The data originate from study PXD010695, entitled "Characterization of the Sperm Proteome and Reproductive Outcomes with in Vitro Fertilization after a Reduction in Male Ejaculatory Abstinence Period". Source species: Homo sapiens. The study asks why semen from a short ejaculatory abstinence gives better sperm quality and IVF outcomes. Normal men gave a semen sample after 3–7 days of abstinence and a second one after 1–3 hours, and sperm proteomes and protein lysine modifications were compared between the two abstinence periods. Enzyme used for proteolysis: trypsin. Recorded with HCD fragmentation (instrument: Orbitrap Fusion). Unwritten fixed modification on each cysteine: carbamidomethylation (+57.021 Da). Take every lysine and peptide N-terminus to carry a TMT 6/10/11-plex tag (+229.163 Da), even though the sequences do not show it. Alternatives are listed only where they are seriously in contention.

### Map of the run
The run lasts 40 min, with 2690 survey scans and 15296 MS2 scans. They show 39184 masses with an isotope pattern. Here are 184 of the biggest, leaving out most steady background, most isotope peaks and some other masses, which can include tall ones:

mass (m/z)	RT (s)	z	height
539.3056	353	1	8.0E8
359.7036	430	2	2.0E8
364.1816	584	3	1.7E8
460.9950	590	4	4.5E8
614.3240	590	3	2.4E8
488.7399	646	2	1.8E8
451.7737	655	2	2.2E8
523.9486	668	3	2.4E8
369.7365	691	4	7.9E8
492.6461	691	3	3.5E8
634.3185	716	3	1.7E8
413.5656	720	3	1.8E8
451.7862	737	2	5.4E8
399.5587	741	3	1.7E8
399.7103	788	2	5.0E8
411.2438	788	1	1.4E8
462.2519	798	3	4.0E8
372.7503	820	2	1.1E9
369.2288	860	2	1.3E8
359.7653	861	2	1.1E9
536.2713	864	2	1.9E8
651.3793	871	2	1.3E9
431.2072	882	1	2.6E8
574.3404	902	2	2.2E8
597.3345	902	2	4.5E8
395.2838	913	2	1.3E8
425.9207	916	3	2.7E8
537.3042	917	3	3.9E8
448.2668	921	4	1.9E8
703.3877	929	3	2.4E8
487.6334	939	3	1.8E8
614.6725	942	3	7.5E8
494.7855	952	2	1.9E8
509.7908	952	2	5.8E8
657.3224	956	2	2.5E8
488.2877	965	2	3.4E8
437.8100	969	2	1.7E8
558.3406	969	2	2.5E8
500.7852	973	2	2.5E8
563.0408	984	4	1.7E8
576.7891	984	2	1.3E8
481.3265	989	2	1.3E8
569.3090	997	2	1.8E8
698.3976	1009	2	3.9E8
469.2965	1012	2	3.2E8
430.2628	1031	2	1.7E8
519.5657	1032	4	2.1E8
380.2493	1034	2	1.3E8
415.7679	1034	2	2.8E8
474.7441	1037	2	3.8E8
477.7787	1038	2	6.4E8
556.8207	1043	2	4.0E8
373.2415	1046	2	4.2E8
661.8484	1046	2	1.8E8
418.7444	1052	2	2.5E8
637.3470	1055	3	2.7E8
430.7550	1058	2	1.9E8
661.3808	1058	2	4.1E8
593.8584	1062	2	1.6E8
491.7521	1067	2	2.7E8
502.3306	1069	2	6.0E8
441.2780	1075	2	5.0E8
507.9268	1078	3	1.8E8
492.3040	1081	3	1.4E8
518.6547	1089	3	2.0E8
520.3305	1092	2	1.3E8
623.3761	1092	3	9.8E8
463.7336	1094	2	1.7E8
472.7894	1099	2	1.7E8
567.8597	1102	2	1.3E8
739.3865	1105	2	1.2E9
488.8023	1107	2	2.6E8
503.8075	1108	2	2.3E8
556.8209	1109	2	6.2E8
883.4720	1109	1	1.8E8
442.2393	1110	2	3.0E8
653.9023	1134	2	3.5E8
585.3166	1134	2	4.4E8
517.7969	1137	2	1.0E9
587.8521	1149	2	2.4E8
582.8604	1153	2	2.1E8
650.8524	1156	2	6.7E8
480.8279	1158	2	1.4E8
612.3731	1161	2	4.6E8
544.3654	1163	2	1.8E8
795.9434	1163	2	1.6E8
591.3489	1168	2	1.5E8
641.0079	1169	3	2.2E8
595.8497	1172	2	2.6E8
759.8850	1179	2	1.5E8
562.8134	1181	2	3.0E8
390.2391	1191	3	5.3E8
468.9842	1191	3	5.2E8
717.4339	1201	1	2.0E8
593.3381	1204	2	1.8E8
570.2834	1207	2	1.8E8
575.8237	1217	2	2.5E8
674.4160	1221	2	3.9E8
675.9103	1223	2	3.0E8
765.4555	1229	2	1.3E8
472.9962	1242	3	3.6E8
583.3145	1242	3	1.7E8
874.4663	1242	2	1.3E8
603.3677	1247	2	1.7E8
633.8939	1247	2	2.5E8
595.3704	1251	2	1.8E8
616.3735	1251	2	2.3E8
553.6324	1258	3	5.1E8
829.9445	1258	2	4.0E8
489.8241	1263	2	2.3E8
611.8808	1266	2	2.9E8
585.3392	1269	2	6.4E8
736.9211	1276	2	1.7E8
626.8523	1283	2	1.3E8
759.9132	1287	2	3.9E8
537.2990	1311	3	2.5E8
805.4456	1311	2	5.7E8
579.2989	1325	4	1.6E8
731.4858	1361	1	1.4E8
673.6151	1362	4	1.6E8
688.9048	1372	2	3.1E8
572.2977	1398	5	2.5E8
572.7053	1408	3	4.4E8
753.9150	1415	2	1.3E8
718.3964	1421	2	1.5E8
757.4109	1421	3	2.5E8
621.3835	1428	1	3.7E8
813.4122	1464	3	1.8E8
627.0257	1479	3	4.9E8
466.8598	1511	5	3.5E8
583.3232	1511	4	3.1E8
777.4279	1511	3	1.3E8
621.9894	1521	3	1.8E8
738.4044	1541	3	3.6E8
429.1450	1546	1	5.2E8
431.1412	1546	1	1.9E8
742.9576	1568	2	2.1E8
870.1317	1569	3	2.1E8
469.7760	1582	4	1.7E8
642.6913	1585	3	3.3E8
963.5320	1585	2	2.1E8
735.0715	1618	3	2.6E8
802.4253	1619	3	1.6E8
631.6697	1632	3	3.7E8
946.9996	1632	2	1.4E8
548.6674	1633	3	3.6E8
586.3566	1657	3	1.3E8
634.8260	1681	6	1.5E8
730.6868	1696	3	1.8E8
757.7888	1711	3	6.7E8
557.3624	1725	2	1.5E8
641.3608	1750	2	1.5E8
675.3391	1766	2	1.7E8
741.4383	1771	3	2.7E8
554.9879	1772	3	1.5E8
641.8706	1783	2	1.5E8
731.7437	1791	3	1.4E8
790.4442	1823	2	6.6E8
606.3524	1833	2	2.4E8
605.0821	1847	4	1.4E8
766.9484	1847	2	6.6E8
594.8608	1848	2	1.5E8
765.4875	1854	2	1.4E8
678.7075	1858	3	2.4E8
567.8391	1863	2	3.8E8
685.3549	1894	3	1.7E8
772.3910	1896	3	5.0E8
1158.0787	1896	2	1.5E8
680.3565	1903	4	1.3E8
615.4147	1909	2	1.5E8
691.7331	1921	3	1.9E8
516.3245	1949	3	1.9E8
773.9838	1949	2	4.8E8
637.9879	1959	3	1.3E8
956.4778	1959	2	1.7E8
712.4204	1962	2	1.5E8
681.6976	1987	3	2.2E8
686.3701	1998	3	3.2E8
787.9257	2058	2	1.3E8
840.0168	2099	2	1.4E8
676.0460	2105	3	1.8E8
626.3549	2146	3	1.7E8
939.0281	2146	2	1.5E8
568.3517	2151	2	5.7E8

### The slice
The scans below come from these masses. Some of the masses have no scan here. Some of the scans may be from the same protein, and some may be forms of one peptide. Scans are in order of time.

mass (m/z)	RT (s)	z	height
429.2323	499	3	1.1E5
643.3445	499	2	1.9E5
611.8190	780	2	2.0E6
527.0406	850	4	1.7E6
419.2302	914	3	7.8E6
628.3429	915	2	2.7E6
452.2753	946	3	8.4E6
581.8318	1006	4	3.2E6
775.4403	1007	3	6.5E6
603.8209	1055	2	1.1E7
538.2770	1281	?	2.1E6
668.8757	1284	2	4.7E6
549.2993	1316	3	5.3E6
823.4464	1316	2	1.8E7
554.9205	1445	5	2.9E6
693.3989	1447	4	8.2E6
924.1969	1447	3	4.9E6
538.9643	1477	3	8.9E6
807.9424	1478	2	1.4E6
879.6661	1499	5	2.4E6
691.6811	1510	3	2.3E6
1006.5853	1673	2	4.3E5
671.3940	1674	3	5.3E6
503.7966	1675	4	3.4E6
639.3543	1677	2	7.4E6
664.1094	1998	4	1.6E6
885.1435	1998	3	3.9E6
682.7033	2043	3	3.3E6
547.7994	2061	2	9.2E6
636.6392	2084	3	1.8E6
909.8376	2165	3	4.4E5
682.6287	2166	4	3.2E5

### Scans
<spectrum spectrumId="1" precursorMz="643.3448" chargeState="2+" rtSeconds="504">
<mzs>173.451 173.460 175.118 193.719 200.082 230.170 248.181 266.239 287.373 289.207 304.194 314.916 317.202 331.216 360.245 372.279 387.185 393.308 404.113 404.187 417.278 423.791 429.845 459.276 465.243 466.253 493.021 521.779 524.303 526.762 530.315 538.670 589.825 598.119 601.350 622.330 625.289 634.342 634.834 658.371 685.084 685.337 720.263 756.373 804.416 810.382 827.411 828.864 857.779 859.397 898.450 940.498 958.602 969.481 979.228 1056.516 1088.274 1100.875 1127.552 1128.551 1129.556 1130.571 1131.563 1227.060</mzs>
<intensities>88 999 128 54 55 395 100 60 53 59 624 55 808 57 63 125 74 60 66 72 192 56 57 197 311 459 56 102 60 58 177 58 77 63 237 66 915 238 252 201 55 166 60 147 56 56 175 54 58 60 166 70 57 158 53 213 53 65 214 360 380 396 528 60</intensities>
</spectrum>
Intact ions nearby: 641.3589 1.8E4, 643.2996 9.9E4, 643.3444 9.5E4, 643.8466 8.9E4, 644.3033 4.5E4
Candidates, best first:
#1 SAAAAGPGQGGGR, probability 0.99
Peak identities:
y1 175.118
y8 685.337
y9 756.373
y10 827.411
y11 898.450
y12 969.481
b1 317.202
b3 459.276
b4 530.315
b5 601.350
b6 658.371
b9 940.498
y10-NH3 810.382
a1 289.207
a2 360.245
precursor-H2O^2+ 634.342
precursor-NH3^2+ 634.834
whole tag 230.170

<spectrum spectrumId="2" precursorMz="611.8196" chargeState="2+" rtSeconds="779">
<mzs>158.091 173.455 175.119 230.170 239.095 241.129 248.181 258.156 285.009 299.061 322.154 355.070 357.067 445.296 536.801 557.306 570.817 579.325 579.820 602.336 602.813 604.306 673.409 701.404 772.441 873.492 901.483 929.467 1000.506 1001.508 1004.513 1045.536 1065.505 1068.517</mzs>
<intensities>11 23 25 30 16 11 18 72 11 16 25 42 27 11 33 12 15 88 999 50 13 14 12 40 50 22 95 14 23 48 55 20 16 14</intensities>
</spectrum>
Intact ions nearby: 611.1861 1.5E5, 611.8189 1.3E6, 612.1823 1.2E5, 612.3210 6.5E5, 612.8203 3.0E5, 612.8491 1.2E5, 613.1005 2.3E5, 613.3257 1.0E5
Candidates, best first:
#1 GSVEVAEM[Oxidation]R, probability 0.99
Peak identities:
y1 175.119
y2 322.154
b4 602.336
b5 701.404
b6 772.441
b7 901.483
y1-NH3 158.091
y2-CH4SO 258.156
y5-CH4SO 557.306
a3 445.296
a5 673.409
a7 873.492
precursor-CH4SO^2+ 579.820
precursor-H2O^2+ 602.813
whole tag 230.170

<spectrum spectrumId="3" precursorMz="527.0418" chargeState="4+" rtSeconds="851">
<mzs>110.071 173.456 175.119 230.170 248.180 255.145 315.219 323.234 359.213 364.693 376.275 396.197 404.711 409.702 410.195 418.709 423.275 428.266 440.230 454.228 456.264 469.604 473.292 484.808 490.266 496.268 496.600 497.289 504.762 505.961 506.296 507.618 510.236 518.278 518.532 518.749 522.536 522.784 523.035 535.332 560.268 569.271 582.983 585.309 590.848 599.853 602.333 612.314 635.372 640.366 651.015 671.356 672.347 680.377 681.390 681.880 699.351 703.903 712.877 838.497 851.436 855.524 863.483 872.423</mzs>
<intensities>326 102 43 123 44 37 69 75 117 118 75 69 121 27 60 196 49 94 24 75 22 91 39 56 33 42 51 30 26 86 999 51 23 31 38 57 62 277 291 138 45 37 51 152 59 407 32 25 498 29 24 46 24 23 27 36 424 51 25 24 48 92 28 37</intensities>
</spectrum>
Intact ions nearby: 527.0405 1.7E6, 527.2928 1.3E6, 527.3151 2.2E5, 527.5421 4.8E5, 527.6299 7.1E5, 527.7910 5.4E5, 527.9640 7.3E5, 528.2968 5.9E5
Candidates, best first:
#1 EPENHAETLPEKPR, probability 0.99
Peak identities:
y1 175.119
y3^2+ 315.219
y5 855.524
y5^2+ 428.266
y6^2+ 484.808
y7^2+ 535.332
y8^2+ 599.853
y9^2+ 635.372
y10^2+ 703.903
y10^3+ 469.604
y11^3+ 507.618
y13^3+ 582.983
b1 359.213
b2 456.264
b3 585.309
b4 699.351
b5^2+ 418.709
b6^2+ 454.228
b7^2+ 518.749
b8^2+ 569.271
y2-NH3 255.145
y5-NH3 838.497
y8-H2O^2+ 590.848
b5-H2O^2+ 409.702
b5-NH3^2+ 410.195
b7-NH3^2+ 510.236
b8-H2O^2+ 560.268
a4 671.356
precursor-H2O^4+ 522.536
precursor-NH3^4+ 522.784
immonium H 110.071
whole tag 230.170
precursor-NH3^4+ 13C 523.035

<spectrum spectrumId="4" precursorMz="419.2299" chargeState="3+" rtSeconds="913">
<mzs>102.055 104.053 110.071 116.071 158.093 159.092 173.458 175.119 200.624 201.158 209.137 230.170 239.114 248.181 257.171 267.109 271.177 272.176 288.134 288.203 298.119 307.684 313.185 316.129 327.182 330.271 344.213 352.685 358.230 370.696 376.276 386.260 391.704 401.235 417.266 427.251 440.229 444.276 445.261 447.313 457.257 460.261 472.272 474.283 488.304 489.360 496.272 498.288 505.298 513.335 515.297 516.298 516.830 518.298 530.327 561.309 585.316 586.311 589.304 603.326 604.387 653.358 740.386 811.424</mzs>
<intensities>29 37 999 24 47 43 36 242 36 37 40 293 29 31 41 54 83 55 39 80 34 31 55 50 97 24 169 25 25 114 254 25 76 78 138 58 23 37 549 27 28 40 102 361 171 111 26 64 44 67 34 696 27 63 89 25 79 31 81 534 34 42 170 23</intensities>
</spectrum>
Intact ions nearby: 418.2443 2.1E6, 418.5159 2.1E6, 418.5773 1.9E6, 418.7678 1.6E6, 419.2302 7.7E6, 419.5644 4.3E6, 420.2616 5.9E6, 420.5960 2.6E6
Candidates, best first:
#1 NTAHEWIR, probability 0.99
Peak identities:
y1 175.119
y2 288.203
y3 474.283
y4 603.326
y5 740.386
y5^2+ 370.696
y6 811.424
b1 344.213
b2 445.261
b3 516.298
b4 653.358
b4^2+ 327.182
b5^2+ 391.704
y1-NH3 158.093
y2-NH3 271.177
y3-NH3 457.257
y4-H2O 585.316
b2-H2O 427.251
b3-H2O 498.288
a2 417.266
a3 488.304
internal HE-CO 239.114
internal HE 267.109
internal EW-CO 288.134
internal EW-H2O 298.119
internal EW 316.129
immonium E 102.055
immonium H 110.071
immonium W 159.092
whole tag 230.170

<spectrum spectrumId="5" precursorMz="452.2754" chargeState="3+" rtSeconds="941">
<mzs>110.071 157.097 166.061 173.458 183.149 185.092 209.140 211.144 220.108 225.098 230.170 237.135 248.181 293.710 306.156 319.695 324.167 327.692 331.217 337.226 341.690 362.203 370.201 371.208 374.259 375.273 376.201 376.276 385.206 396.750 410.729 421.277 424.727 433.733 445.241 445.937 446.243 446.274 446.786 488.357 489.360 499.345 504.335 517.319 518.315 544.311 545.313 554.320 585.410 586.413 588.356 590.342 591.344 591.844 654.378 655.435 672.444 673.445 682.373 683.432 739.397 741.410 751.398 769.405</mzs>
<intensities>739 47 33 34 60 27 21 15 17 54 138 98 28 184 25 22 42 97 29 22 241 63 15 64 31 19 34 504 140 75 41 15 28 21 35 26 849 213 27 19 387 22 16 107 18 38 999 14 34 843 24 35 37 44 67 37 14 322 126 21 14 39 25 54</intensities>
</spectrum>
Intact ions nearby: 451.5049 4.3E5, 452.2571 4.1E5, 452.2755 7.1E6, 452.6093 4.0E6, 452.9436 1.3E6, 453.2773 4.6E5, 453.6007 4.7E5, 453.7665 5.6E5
Candidates, best first:
#1 TDVHSPLK, probability 0.99
Peak identities:
y1 376.276
y2 489.360
y3 586.413
y3^2+ 293.710
y4 673.445
y4^2+ 337.226
b1 331.217
b2 446.243
b3 545.313
b4 682.373
b4^2+ 341.690
b5 769.405
b5^2+ 385.206
b6^2+ 433.733
y4-H2O 655.435
y5-H2O^2+ 396.750
b5-H2O 751.398
b5-H2O^2+ 376.201
b6-H2O^2+ 424.727
a3 517.319
a4 654.378
a5 741.410
precursor-H2O^3+ 446.274
internal SP-CO 157.097
internal PL-CO 183.149
internal SP 185.092
internal VH-CO 209.140
internal PL 211.144
internal HS 225.098
internal VH 237.135
internal VHS-H2O 306.156
internal VHS 324.167
immonium H 110.071
whole tag 230.170

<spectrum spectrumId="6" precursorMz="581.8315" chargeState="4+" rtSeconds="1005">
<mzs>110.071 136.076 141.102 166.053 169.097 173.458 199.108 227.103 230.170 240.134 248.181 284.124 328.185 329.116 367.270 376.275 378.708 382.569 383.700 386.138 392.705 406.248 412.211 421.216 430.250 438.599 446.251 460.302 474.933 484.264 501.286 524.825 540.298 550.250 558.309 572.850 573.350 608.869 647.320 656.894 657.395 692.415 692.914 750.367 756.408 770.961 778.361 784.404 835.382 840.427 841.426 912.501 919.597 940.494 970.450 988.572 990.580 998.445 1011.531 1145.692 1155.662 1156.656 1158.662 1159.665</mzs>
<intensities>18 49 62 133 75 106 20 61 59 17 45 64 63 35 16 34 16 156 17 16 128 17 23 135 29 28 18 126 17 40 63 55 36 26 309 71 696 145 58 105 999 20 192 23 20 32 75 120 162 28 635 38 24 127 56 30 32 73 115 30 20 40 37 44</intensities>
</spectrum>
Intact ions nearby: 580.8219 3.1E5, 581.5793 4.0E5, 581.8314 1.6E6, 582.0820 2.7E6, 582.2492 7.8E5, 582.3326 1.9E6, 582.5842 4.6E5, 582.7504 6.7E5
Candidates, best first:
#1 AEAGPEGVAPAPEGEKK, probability 0.99
Peak identities:
y1 376.275
y2^2+ 367.270
y4 919.597
y4^2+ 460.302
y5^2+ 524.825
y6 1145.692
y6^2+ 573.350
y6^3+ 382.569
y7^2+ 608.869
y7^3+ 406.248
y8^2+ 657.395
y8^3+ 438.599
y9^2+ 692.914
y11^2+ 770.961
b2 430.250
b3 501.286
b4 558.309
b6 784.404
b7 841.426
b8 940.494
b9 1011.531
b4-H2O 540.298
a6 756.408
a8 912.501
internal AP-CO 141.102
internal AP 169.097
internal PE-CO 199.108
internal PE 227.103
internal APA 240.134
internal GPE 284.124
whole tag 230.170

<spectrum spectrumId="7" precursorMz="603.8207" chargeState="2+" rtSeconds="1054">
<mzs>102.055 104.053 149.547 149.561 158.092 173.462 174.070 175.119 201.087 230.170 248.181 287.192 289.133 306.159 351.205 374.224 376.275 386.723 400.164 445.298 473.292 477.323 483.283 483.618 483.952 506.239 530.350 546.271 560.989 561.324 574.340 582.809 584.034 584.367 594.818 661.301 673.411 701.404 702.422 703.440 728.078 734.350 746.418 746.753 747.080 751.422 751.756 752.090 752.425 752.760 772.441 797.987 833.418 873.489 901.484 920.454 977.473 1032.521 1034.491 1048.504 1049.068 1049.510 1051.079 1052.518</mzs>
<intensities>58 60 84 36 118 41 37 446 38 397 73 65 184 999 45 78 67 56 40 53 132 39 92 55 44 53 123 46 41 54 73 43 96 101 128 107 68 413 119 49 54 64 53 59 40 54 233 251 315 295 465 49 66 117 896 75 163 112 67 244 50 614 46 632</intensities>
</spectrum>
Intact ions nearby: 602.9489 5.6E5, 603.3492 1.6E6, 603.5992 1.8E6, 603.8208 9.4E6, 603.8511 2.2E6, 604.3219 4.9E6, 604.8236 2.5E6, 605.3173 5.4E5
Relative to scan 2, this peptide measures about 16.00 Da lighter. The peaks in common include scan 2's b5, b6, b7 and y1. Moved by the same mass: that scan's y2 to 306.159.
Candidates, best first:
#1 GSVEVAEMR, probability 0.99
Peak identities:
y1 175.119
y2 306.159
y4 506.239
y6 734.350
y7 833.418
y8 920.454
b1 287.192
b2 374.224
b3 473.292
b5 701.404
b6 772.441
b7 901.484
b8 1032.521
y1-NH3 158.092
y2-NH3 289.133
a3 445.298
a5 673.411
a7 873.489
precursor-H2O^2+ 594.818
internal AE 201.087
immonium E 102.055
immonium M 104.053
whole tag 230.170

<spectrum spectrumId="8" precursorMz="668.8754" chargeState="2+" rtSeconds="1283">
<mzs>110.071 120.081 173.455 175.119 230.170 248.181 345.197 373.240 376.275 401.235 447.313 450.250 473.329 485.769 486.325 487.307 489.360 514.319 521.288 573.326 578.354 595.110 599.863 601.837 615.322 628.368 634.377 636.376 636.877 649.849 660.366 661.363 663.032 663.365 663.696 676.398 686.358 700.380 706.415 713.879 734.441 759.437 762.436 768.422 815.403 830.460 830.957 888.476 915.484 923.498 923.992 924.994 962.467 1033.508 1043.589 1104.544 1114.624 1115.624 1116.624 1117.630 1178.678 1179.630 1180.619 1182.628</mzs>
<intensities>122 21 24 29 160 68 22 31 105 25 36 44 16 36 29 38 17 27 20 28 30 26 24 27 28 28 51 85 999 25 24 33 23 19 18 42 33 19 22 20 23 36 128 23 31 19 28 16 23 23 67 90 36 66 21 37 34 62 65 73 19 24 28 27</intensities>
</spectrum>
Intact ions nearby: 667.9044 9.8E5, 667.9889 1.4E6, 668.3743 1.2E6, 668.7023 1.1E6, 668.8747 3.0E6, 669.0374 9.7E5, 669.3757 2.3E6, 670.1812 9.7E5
Candidates, best first:
#1 GNLM[Oxidation]GGWK, probability 0.90
Peak identities:
y1 376.275
y4 676.398
b2 401.235
b3 514.319
y5-CH4SO 759.437
a2 373.240
a3 486.325
precursor-CH4SO^2+ 636.877
precursor-NH3^2+ 660.366
whole tag 230.170

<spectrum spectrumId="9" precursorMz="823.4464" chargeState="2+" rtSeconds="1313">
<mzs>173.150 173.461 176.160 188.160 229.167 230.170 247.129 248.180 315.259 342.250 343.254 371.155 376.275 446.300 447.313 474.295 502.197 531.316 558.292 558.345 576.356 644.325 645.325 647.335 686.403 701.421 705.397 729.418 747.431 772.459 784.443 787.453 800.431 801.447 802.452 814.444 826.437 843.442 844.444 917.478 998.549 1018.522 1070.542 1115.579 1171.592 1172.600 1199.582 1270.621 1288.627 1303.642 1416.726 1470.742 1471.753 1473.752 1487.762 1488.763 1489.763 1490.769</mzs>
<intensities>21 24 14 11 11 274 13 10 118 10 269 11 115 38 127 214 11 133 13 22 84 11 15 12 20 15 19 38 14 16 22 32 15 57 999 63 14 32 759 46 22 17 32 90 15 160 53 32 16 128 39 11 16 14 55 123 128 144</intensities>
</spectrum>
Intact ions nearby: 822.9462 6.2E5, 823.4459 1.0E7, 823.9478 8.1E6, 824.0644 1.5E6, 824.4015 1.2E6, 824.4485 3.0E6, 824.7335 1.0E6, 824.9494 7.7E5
Candidates, best first:
#1 LMGPTDPEEAK, probability 0.99
Peak identities:
y1 376.275
y2 447.313
y3 576.356
y4 705.397
y5 802.452
y6 917.478
y7 1018.522
y8 1115.579
y8^2+ 558.292
y9 1172.600
y10 1303.642
b1 343.254
b2 474.295
b3 531.316
b5 729.418
b6 844.444
b8 1070.542
b9 1199.582
b10 1270.621
y3-H2O 558.345
y5-H2O 784.443
b6-H2O 826.437
a1 315.259
a2 446.300
a5 701.421
a9 1171.592
precursor-H2O^2+ 814.444
internal GPTD 371.155
whole tag 230.170

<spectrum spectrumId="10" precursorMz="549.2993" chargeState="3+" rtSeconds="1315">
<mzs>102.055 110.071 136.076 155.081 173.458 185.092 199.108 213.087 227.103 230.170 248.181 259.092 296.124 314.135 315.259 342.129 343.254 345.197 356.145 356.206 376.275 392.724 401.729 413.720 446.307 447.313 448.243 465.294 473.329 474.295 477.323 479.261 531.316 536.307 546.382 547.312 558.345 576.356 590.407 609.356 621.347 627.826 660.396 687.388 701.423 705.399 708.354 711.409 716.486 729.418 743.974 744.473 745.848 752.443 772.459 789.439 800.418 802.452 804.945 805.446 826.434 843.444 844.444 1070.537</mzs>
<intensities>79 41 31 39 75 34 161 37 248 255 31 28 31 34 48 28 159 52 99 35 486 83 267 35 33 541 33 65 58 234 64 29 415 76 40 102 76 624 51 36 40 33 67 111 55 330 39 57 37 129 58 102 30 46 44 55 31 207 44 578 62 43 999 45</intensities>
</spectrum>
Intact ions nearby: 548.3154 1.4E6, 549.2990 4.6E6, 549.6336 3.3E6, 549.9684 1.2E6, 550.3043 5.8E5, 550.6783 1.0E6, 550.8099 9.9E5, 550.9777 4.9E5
The same neutral mass as scan 9, in a different charge state and at about the same time. Shared peaks include scan 9's b5, b6, b8, y1, y2, y3, y4 and y5.
Candidates, best first:
#1 LMGPTDPEEAK, probability 0.99
Peak identities:
y1 376.275
y2 447.313
y3 576.356
y4 705.399
y5 802.452
y5^2+ 401.729
b1 343.254
b2 474.295
b3 531.316
b5 729.418
b6 844.444
b8 1070.537
y3-H2O 558.345
y4-H2O 687.388
y5-H2O^2+ 392.724
b5-H2O 711.409
b6-H2O 826.434
a1 315.259
a5 701.423
internal GP 155.081
internal DP-CO 185.092
internal PT 199.108
internal DP 213.087
internal PE 227.103
internal EE 259.092
internal PTD-H2O 296.124
internal PTD 314.135
internal DPE 342.129
internal PEE 356.145
immonium E 102.055
whole tag 230.170

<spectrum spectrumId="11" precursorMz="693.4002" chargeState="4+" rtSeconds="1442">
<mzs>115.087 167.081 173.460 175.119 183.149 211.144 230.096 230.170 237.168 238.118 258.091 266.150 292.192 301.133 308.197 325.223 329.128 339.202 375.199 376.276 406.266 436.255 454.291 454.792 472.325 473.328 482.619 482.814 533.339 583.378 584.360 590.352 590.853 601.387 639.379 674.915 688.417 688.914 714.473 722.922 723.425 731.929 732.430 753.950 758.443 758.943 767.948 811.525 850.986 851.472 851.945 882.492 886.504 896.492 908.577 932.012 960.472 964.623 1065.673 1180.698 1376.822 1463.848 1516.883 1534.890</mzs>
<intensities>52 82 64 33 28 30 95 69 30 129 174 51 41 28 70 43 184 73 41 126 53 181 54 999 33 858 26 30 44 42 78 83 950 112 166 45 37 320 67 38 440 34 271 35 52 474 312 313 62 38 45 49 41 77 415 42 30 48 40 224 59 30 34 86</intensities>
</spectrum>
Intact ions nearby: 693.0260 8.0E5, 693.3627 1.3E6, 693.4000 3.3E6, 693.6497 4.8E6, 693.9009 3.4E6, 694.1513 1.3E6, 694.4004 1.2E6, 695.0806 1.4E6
Candidates, best first:
#1 KTYITDPVSAPCAPPLQPK, probability 0.99
Peak identities:
y1 376.276
y2 473.328
y2^2+ 237.168
y3 601.387
y4 714.473
y5 811.525
y5^2+ 406.266
y6 908.577
y6^2+ 454.792
b4 964.623
b4^2+ 482.814
b5 1065.673
b5^2+ 533.339
b6 1180.698
b6^2+ 590.853
b7^2+ 639.379
b8 1376.822
b8^2+ 688.914
b9 1463.848
b9^2+ 732.430
b10 1534.890
b10^2+ 767.948
b12^2+ 896.492
b13^2+ 932.012
y3-H2O 583.378
y3-NH3 584.360
b9-H2O^2+ 723.425
b10-H2O 1516.883
b10-H2O^2+ 758.943
internal PL-CO 183.149
internal PL 211.144
internal PC-CO 230.096
internal PC 258.091
internal APP 266.150
internal PPL 308.197
internal APC 329.128
internal PLQ 339.202
internal PPLQ 436.255
whole tag 230.170

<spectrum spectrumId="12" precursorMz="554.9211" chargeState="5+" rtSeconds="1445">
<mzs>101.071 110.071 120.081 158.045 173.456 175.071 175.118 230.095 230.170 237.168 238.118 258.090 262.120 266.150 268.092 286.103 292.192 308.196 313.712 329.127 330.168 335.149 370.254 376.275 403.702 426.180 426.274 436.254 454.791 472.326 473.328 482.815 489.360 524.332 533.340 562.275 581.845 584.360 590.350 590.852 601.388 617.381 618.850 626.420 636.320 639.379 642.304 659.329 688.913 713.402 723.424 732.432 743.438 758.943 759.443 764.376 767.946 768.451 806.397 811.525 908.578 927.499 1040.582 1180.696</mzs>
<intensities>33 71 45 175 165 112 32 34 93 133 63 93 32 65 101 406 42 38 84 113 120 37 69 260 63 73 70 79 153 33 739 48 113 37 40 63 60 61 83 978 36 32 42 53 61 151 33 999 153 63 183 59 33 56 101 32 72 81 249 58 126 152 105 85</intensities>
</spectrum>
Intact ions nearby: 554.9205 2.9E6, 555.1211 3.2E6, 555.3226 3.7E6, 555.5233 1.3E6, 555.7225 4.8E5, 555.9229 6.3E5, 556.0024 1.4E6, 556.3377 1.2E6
Same neutral mass as scan 11, in a different charge state and at about the same time. The peaks in common include scan 11's b10^2+, y1, y2, y2^2+, y3, y5, y6 and y6^2+.
Candidates, best first:
#1 KTYITDPVSAPCAPPLQPK, probability 0.99
Peak identities:
y1 376.275
y2 473.328
y2^2+ 237.168
y3 601.388
y5 811.525
y6 908.578
y6^2+ 454.791
y9^2+ 618.850
b3^2+ 426.274
b4^2+ 482.815
b5^2+ 533.340
b6 1180.696
b6^2+ 590.852
b7^2+ 639.379
b8^2+ 688.913
b9^2+ 732.432
b10^2+ 767.946
y3-NH3 584.360
b5-H2O^2+ 524.332
b6-H2O^2+ 581.845
b9-H2O^2+ 723.424
b10-H2O^2+ 758.943
internal PC-CO 230.095
internal PC 258.090
internal APP 266.150
internal PPL 308.196
internal APC 329.127
internal ITD 330.168
internal PCAP 426.180
internal PPLQ 436.254
internal PCAPPL 636.320
immonium Q 101.071
whole tag 230.170
b10-H2O^2+ 13C 759.443
b10^2+ 13C 768.451

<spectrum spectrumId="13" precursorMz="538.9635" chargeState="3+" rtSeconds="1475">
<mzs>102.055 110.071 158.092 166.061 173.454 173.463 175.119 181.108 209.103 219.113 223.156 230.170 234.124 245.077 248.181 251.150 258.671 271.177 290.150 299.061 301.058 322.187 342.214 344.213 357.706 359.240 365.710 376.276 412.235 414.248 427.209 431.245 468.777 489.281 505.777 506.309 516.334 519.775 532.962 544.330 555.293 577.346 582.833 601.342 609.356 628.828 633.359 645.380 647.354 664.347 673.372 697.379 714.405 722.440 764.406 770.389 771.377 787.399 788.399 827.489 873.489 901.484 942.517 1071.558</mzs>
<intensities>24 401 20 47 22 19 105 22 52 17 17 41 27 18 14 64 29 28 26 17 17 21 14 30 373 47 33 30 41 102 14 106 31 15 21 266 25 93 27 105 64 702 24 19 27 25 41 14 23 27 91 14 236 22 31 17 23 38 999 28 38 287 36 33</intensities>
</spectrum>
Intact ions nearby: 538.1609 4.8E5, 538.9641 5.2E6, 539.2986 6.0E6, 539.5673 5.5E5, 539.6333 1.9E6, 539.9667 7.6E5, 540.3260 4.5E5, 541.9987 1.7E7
Candidates, best first:
#1 NSIEDIHAFAIR, probability 0.99
Peak identities:
y1 175.119
y3 359.240
y4 506.309
y5 577.346
y6 714.405
y6^2+ 357.706
y7 827.489
y7^2+ 414.248
y8 942.517
y9 1071.558
b1 344.213
b2 431.245
b3 544.330
b4 673.372
b5 788.399
b6 901.484
b7^2+ 519.775
b8^2+ 555.293
b9^2+ 628.828
b10^2+ 664.347
y1-NH3 158.092
y2-NH3 271.177
y3-NH3 342.214
y4-NH3 489.281
y6-NH3 697.379
b5-H2O 770.389
b5-NH3 771.377
a3 516.334
a4 645.380
a6 873.489
precursor-H2O^3+ 532.962
internal HA-CO 181.108
internal HA 209.103
internal AF 219.113
internal IH-CO 223.156
internal ED 245.077
internal IH 251.150
internal AFA 290.150
internal IHA 322.187
internal HAFA 427.209
immonium E 102.055
immonium H 110.071
whole tag 230.170

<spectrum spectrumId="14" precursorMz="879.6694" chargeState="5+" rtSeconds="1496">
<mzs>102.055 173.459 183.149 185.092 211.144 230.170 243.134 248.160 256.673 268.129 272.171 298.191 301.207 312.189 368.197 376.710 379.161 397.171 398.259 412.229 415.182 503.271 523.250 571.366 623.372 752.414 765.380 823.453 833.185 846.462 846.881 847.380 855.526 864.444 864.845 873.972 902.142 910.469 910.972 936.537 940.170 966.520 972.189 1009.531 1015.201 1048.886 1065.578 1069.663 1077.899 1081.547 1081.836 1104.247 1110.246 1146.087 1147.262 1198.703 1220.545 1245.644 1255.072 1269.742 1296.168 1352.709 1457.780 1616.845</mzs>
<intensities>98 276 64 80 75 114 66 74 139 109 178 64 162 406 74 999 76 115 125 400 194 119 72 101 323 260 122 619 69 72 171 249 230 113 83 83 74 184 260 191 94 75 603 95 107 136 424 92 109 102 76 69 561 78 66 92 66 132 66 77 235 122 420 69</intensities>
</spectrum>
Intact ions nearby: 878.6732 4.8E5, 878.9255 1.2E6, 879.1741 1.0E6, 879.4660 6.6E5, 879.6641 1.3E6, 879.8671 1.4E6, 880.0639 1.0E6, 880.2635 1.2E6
Candidates, best first:
#1 APPQEALEPSTEPLLTTVEEREPENHAETLPEKPR picked at isotope +1, probability 0.99
Peak identities:
y2 272.171
y5 855.526
y7 1069.663
y8 1198.703
y9 1269.742
y13^2+ 873.972
y19^2+ 1245.644
y20^2+ 1296.168
y20^3+ 864.444
y21^2+ 1352.709
y21^3+ 902.142
y23^2+ 1457.780
y23^3+ 972.189
y24^3+ 1015.201
y25^3+ 1048.886
y26^3+ 1077.899
y27^3+ 1110.246
b1 301.207
b2 398.259
b4 623.372
b5 752.414
b6 823.453
b7 936.537
b8 1065.578
internal PL-CO 183.149
internal PS 185.092
internal PL 211.144
internal LE 243.134
internal EPST 415.182
internal PPQEA 523.250
immonium E 102.055
whole tag 230.170

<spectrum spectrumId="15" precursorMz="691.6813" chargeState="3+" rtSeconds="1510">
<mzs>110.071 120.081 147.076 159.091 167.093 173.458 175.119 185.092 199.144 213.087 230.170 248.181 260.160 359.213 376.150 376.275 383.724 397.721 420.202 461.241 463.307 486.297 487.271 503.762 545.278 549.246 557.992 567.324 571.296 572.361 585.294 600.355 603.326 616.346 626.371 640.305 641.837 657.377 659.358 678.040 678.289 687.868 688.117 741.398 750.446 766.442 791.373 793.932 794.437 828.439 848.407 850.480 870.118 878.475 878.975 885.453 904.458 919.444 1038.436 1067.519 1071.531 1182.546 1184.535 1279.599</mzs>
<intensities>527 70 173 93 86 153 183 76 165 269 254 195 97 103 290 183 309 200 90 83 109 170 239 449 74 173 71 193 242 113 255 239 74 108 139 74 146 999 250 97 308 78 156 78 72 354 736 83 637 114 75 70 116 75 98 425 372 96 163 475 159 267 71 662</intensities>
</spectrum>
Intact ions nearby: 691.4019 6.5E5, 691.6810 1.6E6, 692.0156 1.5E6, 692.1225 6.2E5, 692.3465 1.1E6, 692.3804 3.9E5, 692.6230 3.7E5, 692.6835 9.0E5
Candidates, best first:
#1 EQIGHPDYILEEMNR, probability 0.99
Peak identities:
y1 175.119
y3 420.202
y4 549.246
y5 678.289
y6 791.373
y7 904.458
y8 1067.519
y9 1182.546
y10 1279.599
y10^2+ 640.305
b1 359.213
b2 487.271
b3 600.355
b4 657.377
b5 794.437
b5^2+ 397.721
b7^2+ 503.762
b8^2+ 585.294
b9^2+ 641.837
a3 572.361
a5 766.442
internal PD-CO 185.092
internal PD 213.087
internal PDY 376.150
immonium H 110.071
whole tag 230.170

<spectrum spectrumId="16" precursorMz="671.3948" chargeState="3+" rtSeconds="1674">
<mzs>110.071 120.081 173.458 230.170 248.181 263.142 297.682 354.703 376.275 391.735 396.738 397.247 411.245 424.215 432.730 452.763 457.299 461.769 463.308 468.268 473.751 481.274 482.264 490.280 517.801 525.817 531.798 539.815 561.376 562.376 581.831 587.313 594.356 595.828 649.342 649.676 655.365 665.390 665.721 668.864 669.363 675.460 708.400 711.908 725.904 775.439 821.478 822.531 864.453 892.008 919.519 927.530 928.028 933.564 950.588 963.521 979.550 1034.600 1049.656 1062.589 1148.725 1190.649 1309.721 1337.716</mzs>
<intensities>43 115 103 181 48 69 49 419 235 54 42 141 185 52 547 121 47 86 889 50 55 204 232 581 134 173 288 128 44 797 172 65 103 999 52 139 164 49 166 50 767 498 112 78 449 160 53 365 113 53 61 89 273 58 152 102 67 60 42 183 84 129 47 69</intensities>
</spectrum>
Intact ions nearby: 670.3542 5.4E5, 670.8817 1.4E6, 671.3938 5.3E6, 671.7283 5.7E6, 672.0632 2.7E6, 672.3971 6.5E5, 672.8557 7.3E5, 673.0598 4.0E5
Candidates, best first:
#1 HRPEDVVQFLVSK, probability 0.99
Peak identities:
y1 376.275
y2 463.308
y3 562.376
y4 675.460
y5 822.531
y6 950.588
y7 1049.656
y8 1148.725
b5 864.453
b5^2+ 432.730
b6 963.521
b6^2+ 482.264
b7 1062.589
b7^2+ 531.798
b8 1190.649
b8^2+ 595.828
b9 1337.716
b9^2+ 669.363
b10^2+ 725.904
b11^2+ 775.439
y6-NH3 933.564
b5-NH3^2+ 424.215
b6-NH3^2+ 473.751
b8-NH3^2+ 587.313
a7 1034.600
a9 1309.721
precursor-H2O^3+ 665.390
precursor-NH3^3+ 665.721
immonium H 110.071
immonium F 120.081
whole tag 230.170

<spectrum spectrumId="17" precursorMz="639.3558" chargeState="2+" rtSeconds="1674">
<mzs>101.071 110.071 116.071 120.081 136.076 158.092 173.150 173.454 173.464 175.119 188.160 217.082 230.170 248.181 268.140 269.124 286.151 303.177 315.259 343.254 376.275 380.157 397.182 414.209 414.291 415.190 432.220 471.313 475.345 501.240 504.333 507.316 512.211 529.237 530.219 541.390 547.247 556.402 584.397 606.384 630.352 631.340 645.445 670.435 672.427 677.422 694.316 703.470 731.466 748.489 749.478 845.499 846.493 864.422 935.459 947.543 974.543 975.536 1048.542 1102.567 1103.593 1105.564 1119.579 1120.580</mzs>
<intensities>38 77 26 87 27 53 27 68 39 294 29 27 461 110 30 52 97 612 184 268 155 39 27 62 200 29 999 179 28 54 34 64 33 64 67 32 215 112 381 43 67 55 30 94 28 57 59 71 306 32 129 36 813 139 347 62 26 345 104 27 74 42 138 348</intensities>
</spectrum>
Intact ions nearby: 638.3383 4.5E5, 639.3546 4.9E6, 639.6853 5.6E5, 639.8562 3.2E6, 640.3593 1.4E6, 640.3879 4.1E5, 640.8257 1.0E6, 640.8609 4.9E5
Candidates, best first:
#1 LAGLFN[Deamidated]EQR, probability 0.99
Peak identities:
y1 175.119
y2 303.177
y3 432.220
y4 547.247
y5 694.316
y7 864.422
y8 935.459
b1 343.254
b2 414.291
b3 471.313
b4 584.397
b5 731.466
b6 846.493
b7 975.536
b8 1103.593
y1-NH3 158.092
y2-NH3 286.151
y3-H2O 414.209
y3-NH3 415.190
y4-H2O 529.237
y4-NH3 530.219
a1 315.259
a4 556.402
a5 703.470
a7 947.543
precursor-H2O^2+ 630.352
immonium Q 101.071
immonium F 120.081
whole tag 230.170

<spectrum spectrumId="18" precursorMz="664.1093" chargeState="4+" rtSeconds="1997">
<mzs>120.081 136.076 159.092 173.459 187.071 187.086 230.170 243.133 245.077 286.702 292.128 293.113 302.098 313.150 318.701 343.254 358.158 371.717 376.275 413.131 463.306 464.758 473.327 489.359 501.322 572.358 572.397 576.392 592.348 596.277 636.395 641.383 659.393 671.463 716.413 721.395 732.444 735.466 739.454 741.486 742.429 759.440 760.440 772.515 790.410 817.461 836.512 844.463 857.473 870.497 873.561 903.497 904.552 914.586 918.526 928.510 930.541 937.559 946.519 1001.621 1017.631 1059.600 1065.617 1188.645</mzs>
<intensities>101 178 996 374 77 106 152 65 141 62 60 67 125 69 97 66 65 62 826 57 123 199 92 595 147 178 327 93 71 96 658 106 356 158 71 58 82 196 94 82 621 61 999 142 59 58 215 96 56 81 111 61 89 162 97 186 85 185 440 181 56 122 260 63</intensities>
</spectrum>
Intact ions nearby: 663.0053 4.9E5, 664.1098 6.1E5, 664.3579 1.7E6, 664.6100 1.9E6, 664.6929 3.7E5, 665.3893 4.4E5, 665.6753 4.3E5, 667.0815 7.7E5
Candidates, best first:
#1 LSAASTWLEDEGVGATTVM[Oxidation]LK, probability 0.99
Peak identities:
y1 376.275
y2 489.359
y3 636.395
y3^2+ 318.701
y4 735.466
y5 836.512
y6 937.559
y8 1065.617
b1 343.254
b3 501.322
b4 572.358
b5 659.393
b6 760.440
b7 946.519
b8 1059.600
b9 1188.645
y3-CH4SO 572.397
y3-CH4SO^2+ 286.702
y4-CH4SO 671.463
y5-CH4SO 772.515
y6-CH4SO 873.561
y8-CH4SO 1001.621
b5-H2O 641.383
b6-H2O 742.429
b7-H2O 928.510
a3 473.327
a6 732.444
a7 918.526
internal EG 187.071
internal LE 243.133
internal ED 245.077
internal DEG 302.098
internal LED 358.158
immonium W 159.092
whole tag 230.170

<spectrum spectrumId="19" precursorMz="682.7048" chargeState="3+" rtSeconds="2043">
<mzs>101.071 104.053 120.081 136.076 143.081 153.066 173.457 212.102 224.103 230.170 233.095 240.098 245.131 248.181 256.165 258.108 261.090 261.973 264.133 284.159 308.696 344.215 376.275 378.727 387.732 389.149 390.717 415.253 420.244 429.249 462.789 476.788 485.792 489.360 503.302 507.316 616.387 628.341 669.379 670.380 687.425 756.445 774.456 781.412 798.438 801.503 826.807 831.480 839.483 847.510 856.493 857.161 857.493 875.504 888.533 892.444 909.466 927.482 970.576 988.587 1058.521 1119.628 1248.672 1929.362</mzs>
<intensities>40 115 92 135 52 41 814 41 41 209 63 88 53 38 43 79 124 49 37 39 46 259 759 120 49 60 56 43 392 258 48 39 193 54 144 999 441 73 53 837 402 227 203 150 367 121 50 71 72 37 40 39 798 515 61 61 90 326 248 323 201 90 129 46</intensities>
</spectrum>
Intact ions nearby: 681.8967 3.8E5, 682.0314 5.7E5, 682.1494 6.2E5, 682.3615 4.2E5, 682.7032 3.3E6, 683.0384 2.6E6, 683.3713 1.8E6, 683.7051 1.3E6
Candidates, best first:
#1 ATTLASTLMEQYMK, probability 0.99
Peak identities:
y1 376.275
y2 507.316
y3 670.380
y4 798.438
y5 927.482
y6 1058.521
b3 503.302
b4 616.387
b5 687.425
b6 774.456
b7 875.504
b8 988.587
b9 1119.628
b10 1248.672
y4-NH3 781.412
y5-H2O 909.466
b6-H2O 756.445
b7-H2O 857.493
b8-H2O 970.576
a7 847.510
internal ME-CO 233.095
internal EQ-H2O 240.098
internal LM 245.131
internal EQ 258.108
internal ME 261.090
internal MEQ 389.149
immonium Q 101.071
immonium M 104.053
immonium Y 136.076
whole tag 230.170

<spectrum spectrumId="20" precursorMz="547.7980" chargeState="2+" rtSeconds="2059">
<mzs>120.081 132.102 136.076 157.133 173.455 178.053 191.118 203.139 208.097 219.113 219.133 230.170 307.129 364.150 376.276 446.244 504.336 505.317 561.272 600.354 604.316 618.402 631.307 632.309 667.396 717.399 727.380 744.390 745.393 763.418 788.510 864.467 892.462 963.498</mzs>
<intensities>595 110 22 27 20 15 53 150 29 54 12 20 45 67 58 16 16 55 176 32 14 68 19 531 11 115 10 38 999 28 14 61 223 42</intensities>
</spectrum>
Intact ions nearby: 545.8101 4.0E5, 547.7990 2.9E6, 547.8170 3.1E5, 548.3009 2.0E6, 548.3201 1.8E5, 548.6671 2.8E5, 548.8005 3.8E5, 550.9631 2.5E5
Candidates, best first:
#1 SEDALFAL, probability 0.99
Peak identities:
y1 132.102
y2 203.139
b2 446.244
b3 561.272
b4 632.309
b5 745.393
b6 892.462
b7 963.498
b5-H2O 727.380
a4 604.316
a5 717.399
a6 864.467
internal FA-CO 191.118
internal FA 219.113
immonium F 120.081
whole tag 230.170

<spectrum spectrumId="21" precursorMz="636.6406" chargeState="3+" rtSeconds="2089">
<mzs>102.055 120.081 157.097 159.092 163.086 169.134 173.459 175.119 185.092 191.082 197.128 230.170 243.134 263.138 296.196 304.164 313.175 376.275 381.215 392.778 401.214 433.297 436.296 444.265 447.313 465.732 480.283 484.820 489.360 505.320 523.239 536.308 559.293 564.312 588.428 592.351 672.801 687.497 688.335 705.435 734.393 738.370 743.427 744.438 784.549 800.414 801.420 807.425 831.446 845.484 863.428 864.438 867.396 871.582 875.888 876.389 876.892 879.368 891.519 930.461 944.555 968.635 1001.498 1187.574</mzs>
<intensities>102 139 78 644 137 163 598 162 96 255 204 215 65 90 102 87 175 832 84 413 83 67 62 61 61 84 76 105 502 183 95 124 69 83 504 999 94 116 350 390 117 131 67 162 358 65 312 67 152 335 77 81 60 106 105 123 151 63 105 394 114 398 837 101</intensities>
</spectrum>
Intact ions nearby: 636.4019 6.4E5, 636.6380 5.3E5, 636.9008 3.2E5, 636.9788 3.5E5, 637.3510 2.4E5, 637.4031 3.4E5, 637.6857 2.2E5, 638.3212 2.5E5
Candidates, best first: unidentified

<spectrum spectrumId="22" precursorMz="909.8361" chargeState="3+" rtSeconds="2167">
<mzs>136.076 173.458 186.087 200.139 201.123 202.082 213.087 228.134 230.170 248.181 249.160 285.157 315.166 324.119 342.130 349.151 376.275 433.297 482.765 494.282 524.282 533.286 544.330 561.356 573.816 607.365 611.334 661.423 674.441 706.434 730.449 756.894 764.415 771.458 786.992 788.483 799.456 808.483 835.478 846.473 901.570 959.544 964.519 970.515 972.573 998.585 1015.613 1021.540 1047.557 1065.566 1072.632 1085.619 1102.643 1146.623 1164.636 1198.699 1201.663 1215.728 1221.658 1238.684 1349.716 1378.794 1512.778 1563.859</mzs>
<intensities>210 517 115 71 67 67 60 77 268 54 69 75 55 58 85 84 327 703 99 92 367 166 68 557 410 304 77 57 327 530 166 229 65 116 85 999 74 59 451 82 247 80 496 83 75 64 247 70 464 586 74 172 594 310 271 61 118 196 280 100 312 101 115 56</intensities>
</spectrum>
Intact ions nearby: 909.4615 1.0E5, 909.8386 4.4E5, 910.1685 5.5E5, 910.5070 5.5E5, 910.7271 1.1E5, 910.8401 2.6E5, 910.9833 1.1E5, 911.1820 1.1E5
Candidates, best first:
#1 TYIVEETVGQYLSNINLQGK, probability 0.99
Peak identities:
y1 376.275
y2 433.297
y3 561.356
y4 674.441
y5 788.483
y6 901.570
y7 1015.613
y8 1102.643
y9 1215.728
y10 1378.794
y12 1563.859
b2 494.282
b3 607.365
b4 706.434
b5 835.478
b6 964.519
b7 1065.566
b8 1164.636
b9 1221.658
b10 1349.716
b11 1512.778
y3-NH3 544.330
y5-NH3 771.458
y7-NH3 998.585
y8-NH3 1085.619
y9-NH3 1198.699
b7-H2O 1047.557
b8-H2O 1146.623
internal GQ 186.087
internal NI-CO 200.139
internal TV 201.123
internal SN 202.082
internal NI 228.134
internal VGQ 285.157
internal LSN 315.166
internal GQY 349.151
immonium Y 136.076
whole tag 230.170

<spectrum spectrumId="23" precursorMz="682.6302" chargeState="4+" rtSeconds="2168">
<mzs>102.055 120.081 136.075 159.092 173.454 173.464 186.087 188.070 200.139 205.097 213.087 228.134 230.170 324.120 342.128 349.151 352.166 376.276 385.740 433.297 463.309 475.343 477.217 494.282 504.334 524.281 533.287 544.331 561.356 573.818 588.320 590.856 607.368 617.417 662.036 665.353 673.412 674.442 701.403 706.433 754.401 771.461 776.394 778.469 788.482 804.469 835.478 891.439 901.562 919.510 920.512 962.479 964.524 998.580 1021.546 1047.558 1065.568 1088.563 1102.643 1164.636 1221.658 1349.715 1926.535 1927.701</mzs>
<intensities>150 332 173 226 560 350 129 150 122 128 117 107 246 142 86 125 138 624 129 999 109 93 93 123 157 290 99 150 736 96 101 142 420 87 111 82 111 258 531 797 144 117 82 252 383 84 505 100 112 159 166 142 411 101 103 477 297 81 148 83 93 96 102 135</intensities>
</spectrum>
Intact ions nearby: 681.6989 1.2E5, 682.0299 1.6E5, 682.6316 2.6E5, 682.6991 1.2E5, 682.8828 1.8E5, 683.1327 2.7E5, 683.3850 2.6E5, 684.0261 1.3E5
The same neutral mass as scan 22, in a different charge state and at about the same time. Shared peaks include scan 22's b10, y1, y2, y3, y4, y5, y6 and y8.
Candidates, best first:
#1 TYIVEETVGQYLSNINLQGK, probability 0.99
Peak identities:
y1 376.276
y2 433.297
y3 561.356
y4 674.442
y5 788.482
y6 901.562
y8 1102.643
b2 494.282
b3 607.368
b4 706.433
b5 835.478
b6 964.524
b7 1065.568
b8 1164.636
b9 1221.658
b10 1349.715
y3-NH3 544.331
y5-NH3 771.461
y7-NH3 998.580
b7-H2O 1047.558
internal GQ 186.087
internal NI-CO 200.139
internal NI 228.134
internal GQY 349.151
immonium E 102.055
immonium Y 136.075
whole tag 230.170

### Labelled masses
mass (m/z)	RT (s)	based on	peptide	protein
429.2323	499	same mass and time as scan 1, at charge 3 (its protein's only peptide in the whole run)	SAAAAGPGQGGGR	TMEM275 (rests on one peptide)
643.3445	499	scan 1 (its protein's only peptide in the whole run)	SAAAAGPGQGGGR	TMEM275 (rests on one peptide)
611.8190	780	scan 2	GSVEVAEM[Oxidation]R	SPATA32
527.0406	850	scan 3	EPENHAETLPEKPR	SPATA32
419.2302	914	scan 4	NTAHEWIR	FAM114A2
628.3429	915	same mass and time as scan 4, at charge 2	NTAHEWIR	FAM114A2
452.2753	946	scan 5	TDVHSPLK	MMEL1
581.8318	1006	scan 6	AEAGPEGVAPAPEGEKK	HYOU1
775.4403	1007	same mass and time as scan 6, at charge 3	AEAGPEGVAPAPEGEKK	HYOU1
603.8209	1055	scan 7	GSVEVAEMR	SPATA32
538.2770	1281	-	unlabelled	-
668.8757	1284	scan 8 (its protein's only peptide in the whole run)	GNLM[Oxidation]GGWK	CBLN1 (or a close relative) (rests on one peptide)
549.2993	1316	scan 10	LMGPTDPEEAK	NME8
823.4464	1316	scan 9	LMGPTDPEEAK	NME8
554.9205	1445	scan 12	KTYITDPVSAPCAPPLQPK	LPP
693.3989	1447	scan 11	KTYITDPVSAPCAPPLQPK	LPP
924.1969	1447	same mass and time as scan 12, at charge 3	KTYITDPVSAPCAPPLQPK	LPP
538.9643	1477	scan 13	NSIEDIHAFAIR	FAM114A2
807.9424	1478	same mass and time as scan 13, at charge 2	NSIEDIHAFAIR	FAM114A2
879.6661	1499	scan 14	APPQEALEPSTEPLLTTVEEREPENHAETLPEKPR picked at isotope +1	SPATA32
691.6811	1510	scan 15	EQIGHPDYILEEMNR	MMEL1
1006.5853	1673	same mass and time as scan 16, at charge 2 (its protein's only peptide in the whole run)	HRPEDVVQFLVSK	HS1BP3 (rests on one peptide)
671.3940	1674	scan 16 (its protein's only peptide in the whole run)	HRPEDVVQFLVSK	HS1BP3 (rests on one peptide)
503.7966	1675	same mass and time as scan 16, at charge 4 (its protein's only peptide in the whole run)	HRPEDVVQFLVSK	HS1BP3 (rests on one peptide)
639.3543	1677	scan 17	LAGLFN[Deamidated]EQR	HYOU1
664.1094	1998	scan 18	LSAASTWLEDEGVGATTVM[Oxidation]LK	HYOU1
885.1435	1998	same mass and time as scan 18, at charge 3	LSAASTWLEDEGVGATTVM[Oxidation]LK	HYOU1
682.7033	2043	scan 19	ATTLASTLMEQYMK	RASA1
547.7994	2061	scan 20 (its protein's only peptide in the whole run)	SEDALFAL	TOM1L2 (rests on one peptide)
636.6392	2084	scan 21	unlabelled	-
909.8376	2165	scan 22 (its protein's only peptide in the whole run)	TYIVEETVGQYLSNINLQGK	ODR4 (rests on one peptide)
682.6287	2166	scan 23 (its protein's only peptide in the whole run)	TYIVEETVGQYLSNINLQGK	ODR4 (rests on one peptide)

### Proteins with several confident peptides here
- Scans 2, 3, 7 and 14: 3 peptides of Spermatogenesis-associated protein 32 (SPATA32, Q96LK8). These scans cover residues 15-23 and 267-301 of its 384 residues.
- Scans 4 and 13: 2 peptides of Protein FAM114A2 (FAM114A2, Q9NRY5). These scans cover residues 334-341 and 369-380 of its 505 residues.
- Scans 5 and 15: 2 peptides of Membrane metallo-endopeptidase-like 1 (MMEL1, Q495T6). These scans cover residues 506-520 and 738-745 of its 779 residues.
- Scans 6, 17 and 18: 3 peptides of Hypoxia up-regulated protein 1 (HYOU1, Q9Y4L1). These scans cover residues 283-291, 670-686 and 775-795 of its 999 residues.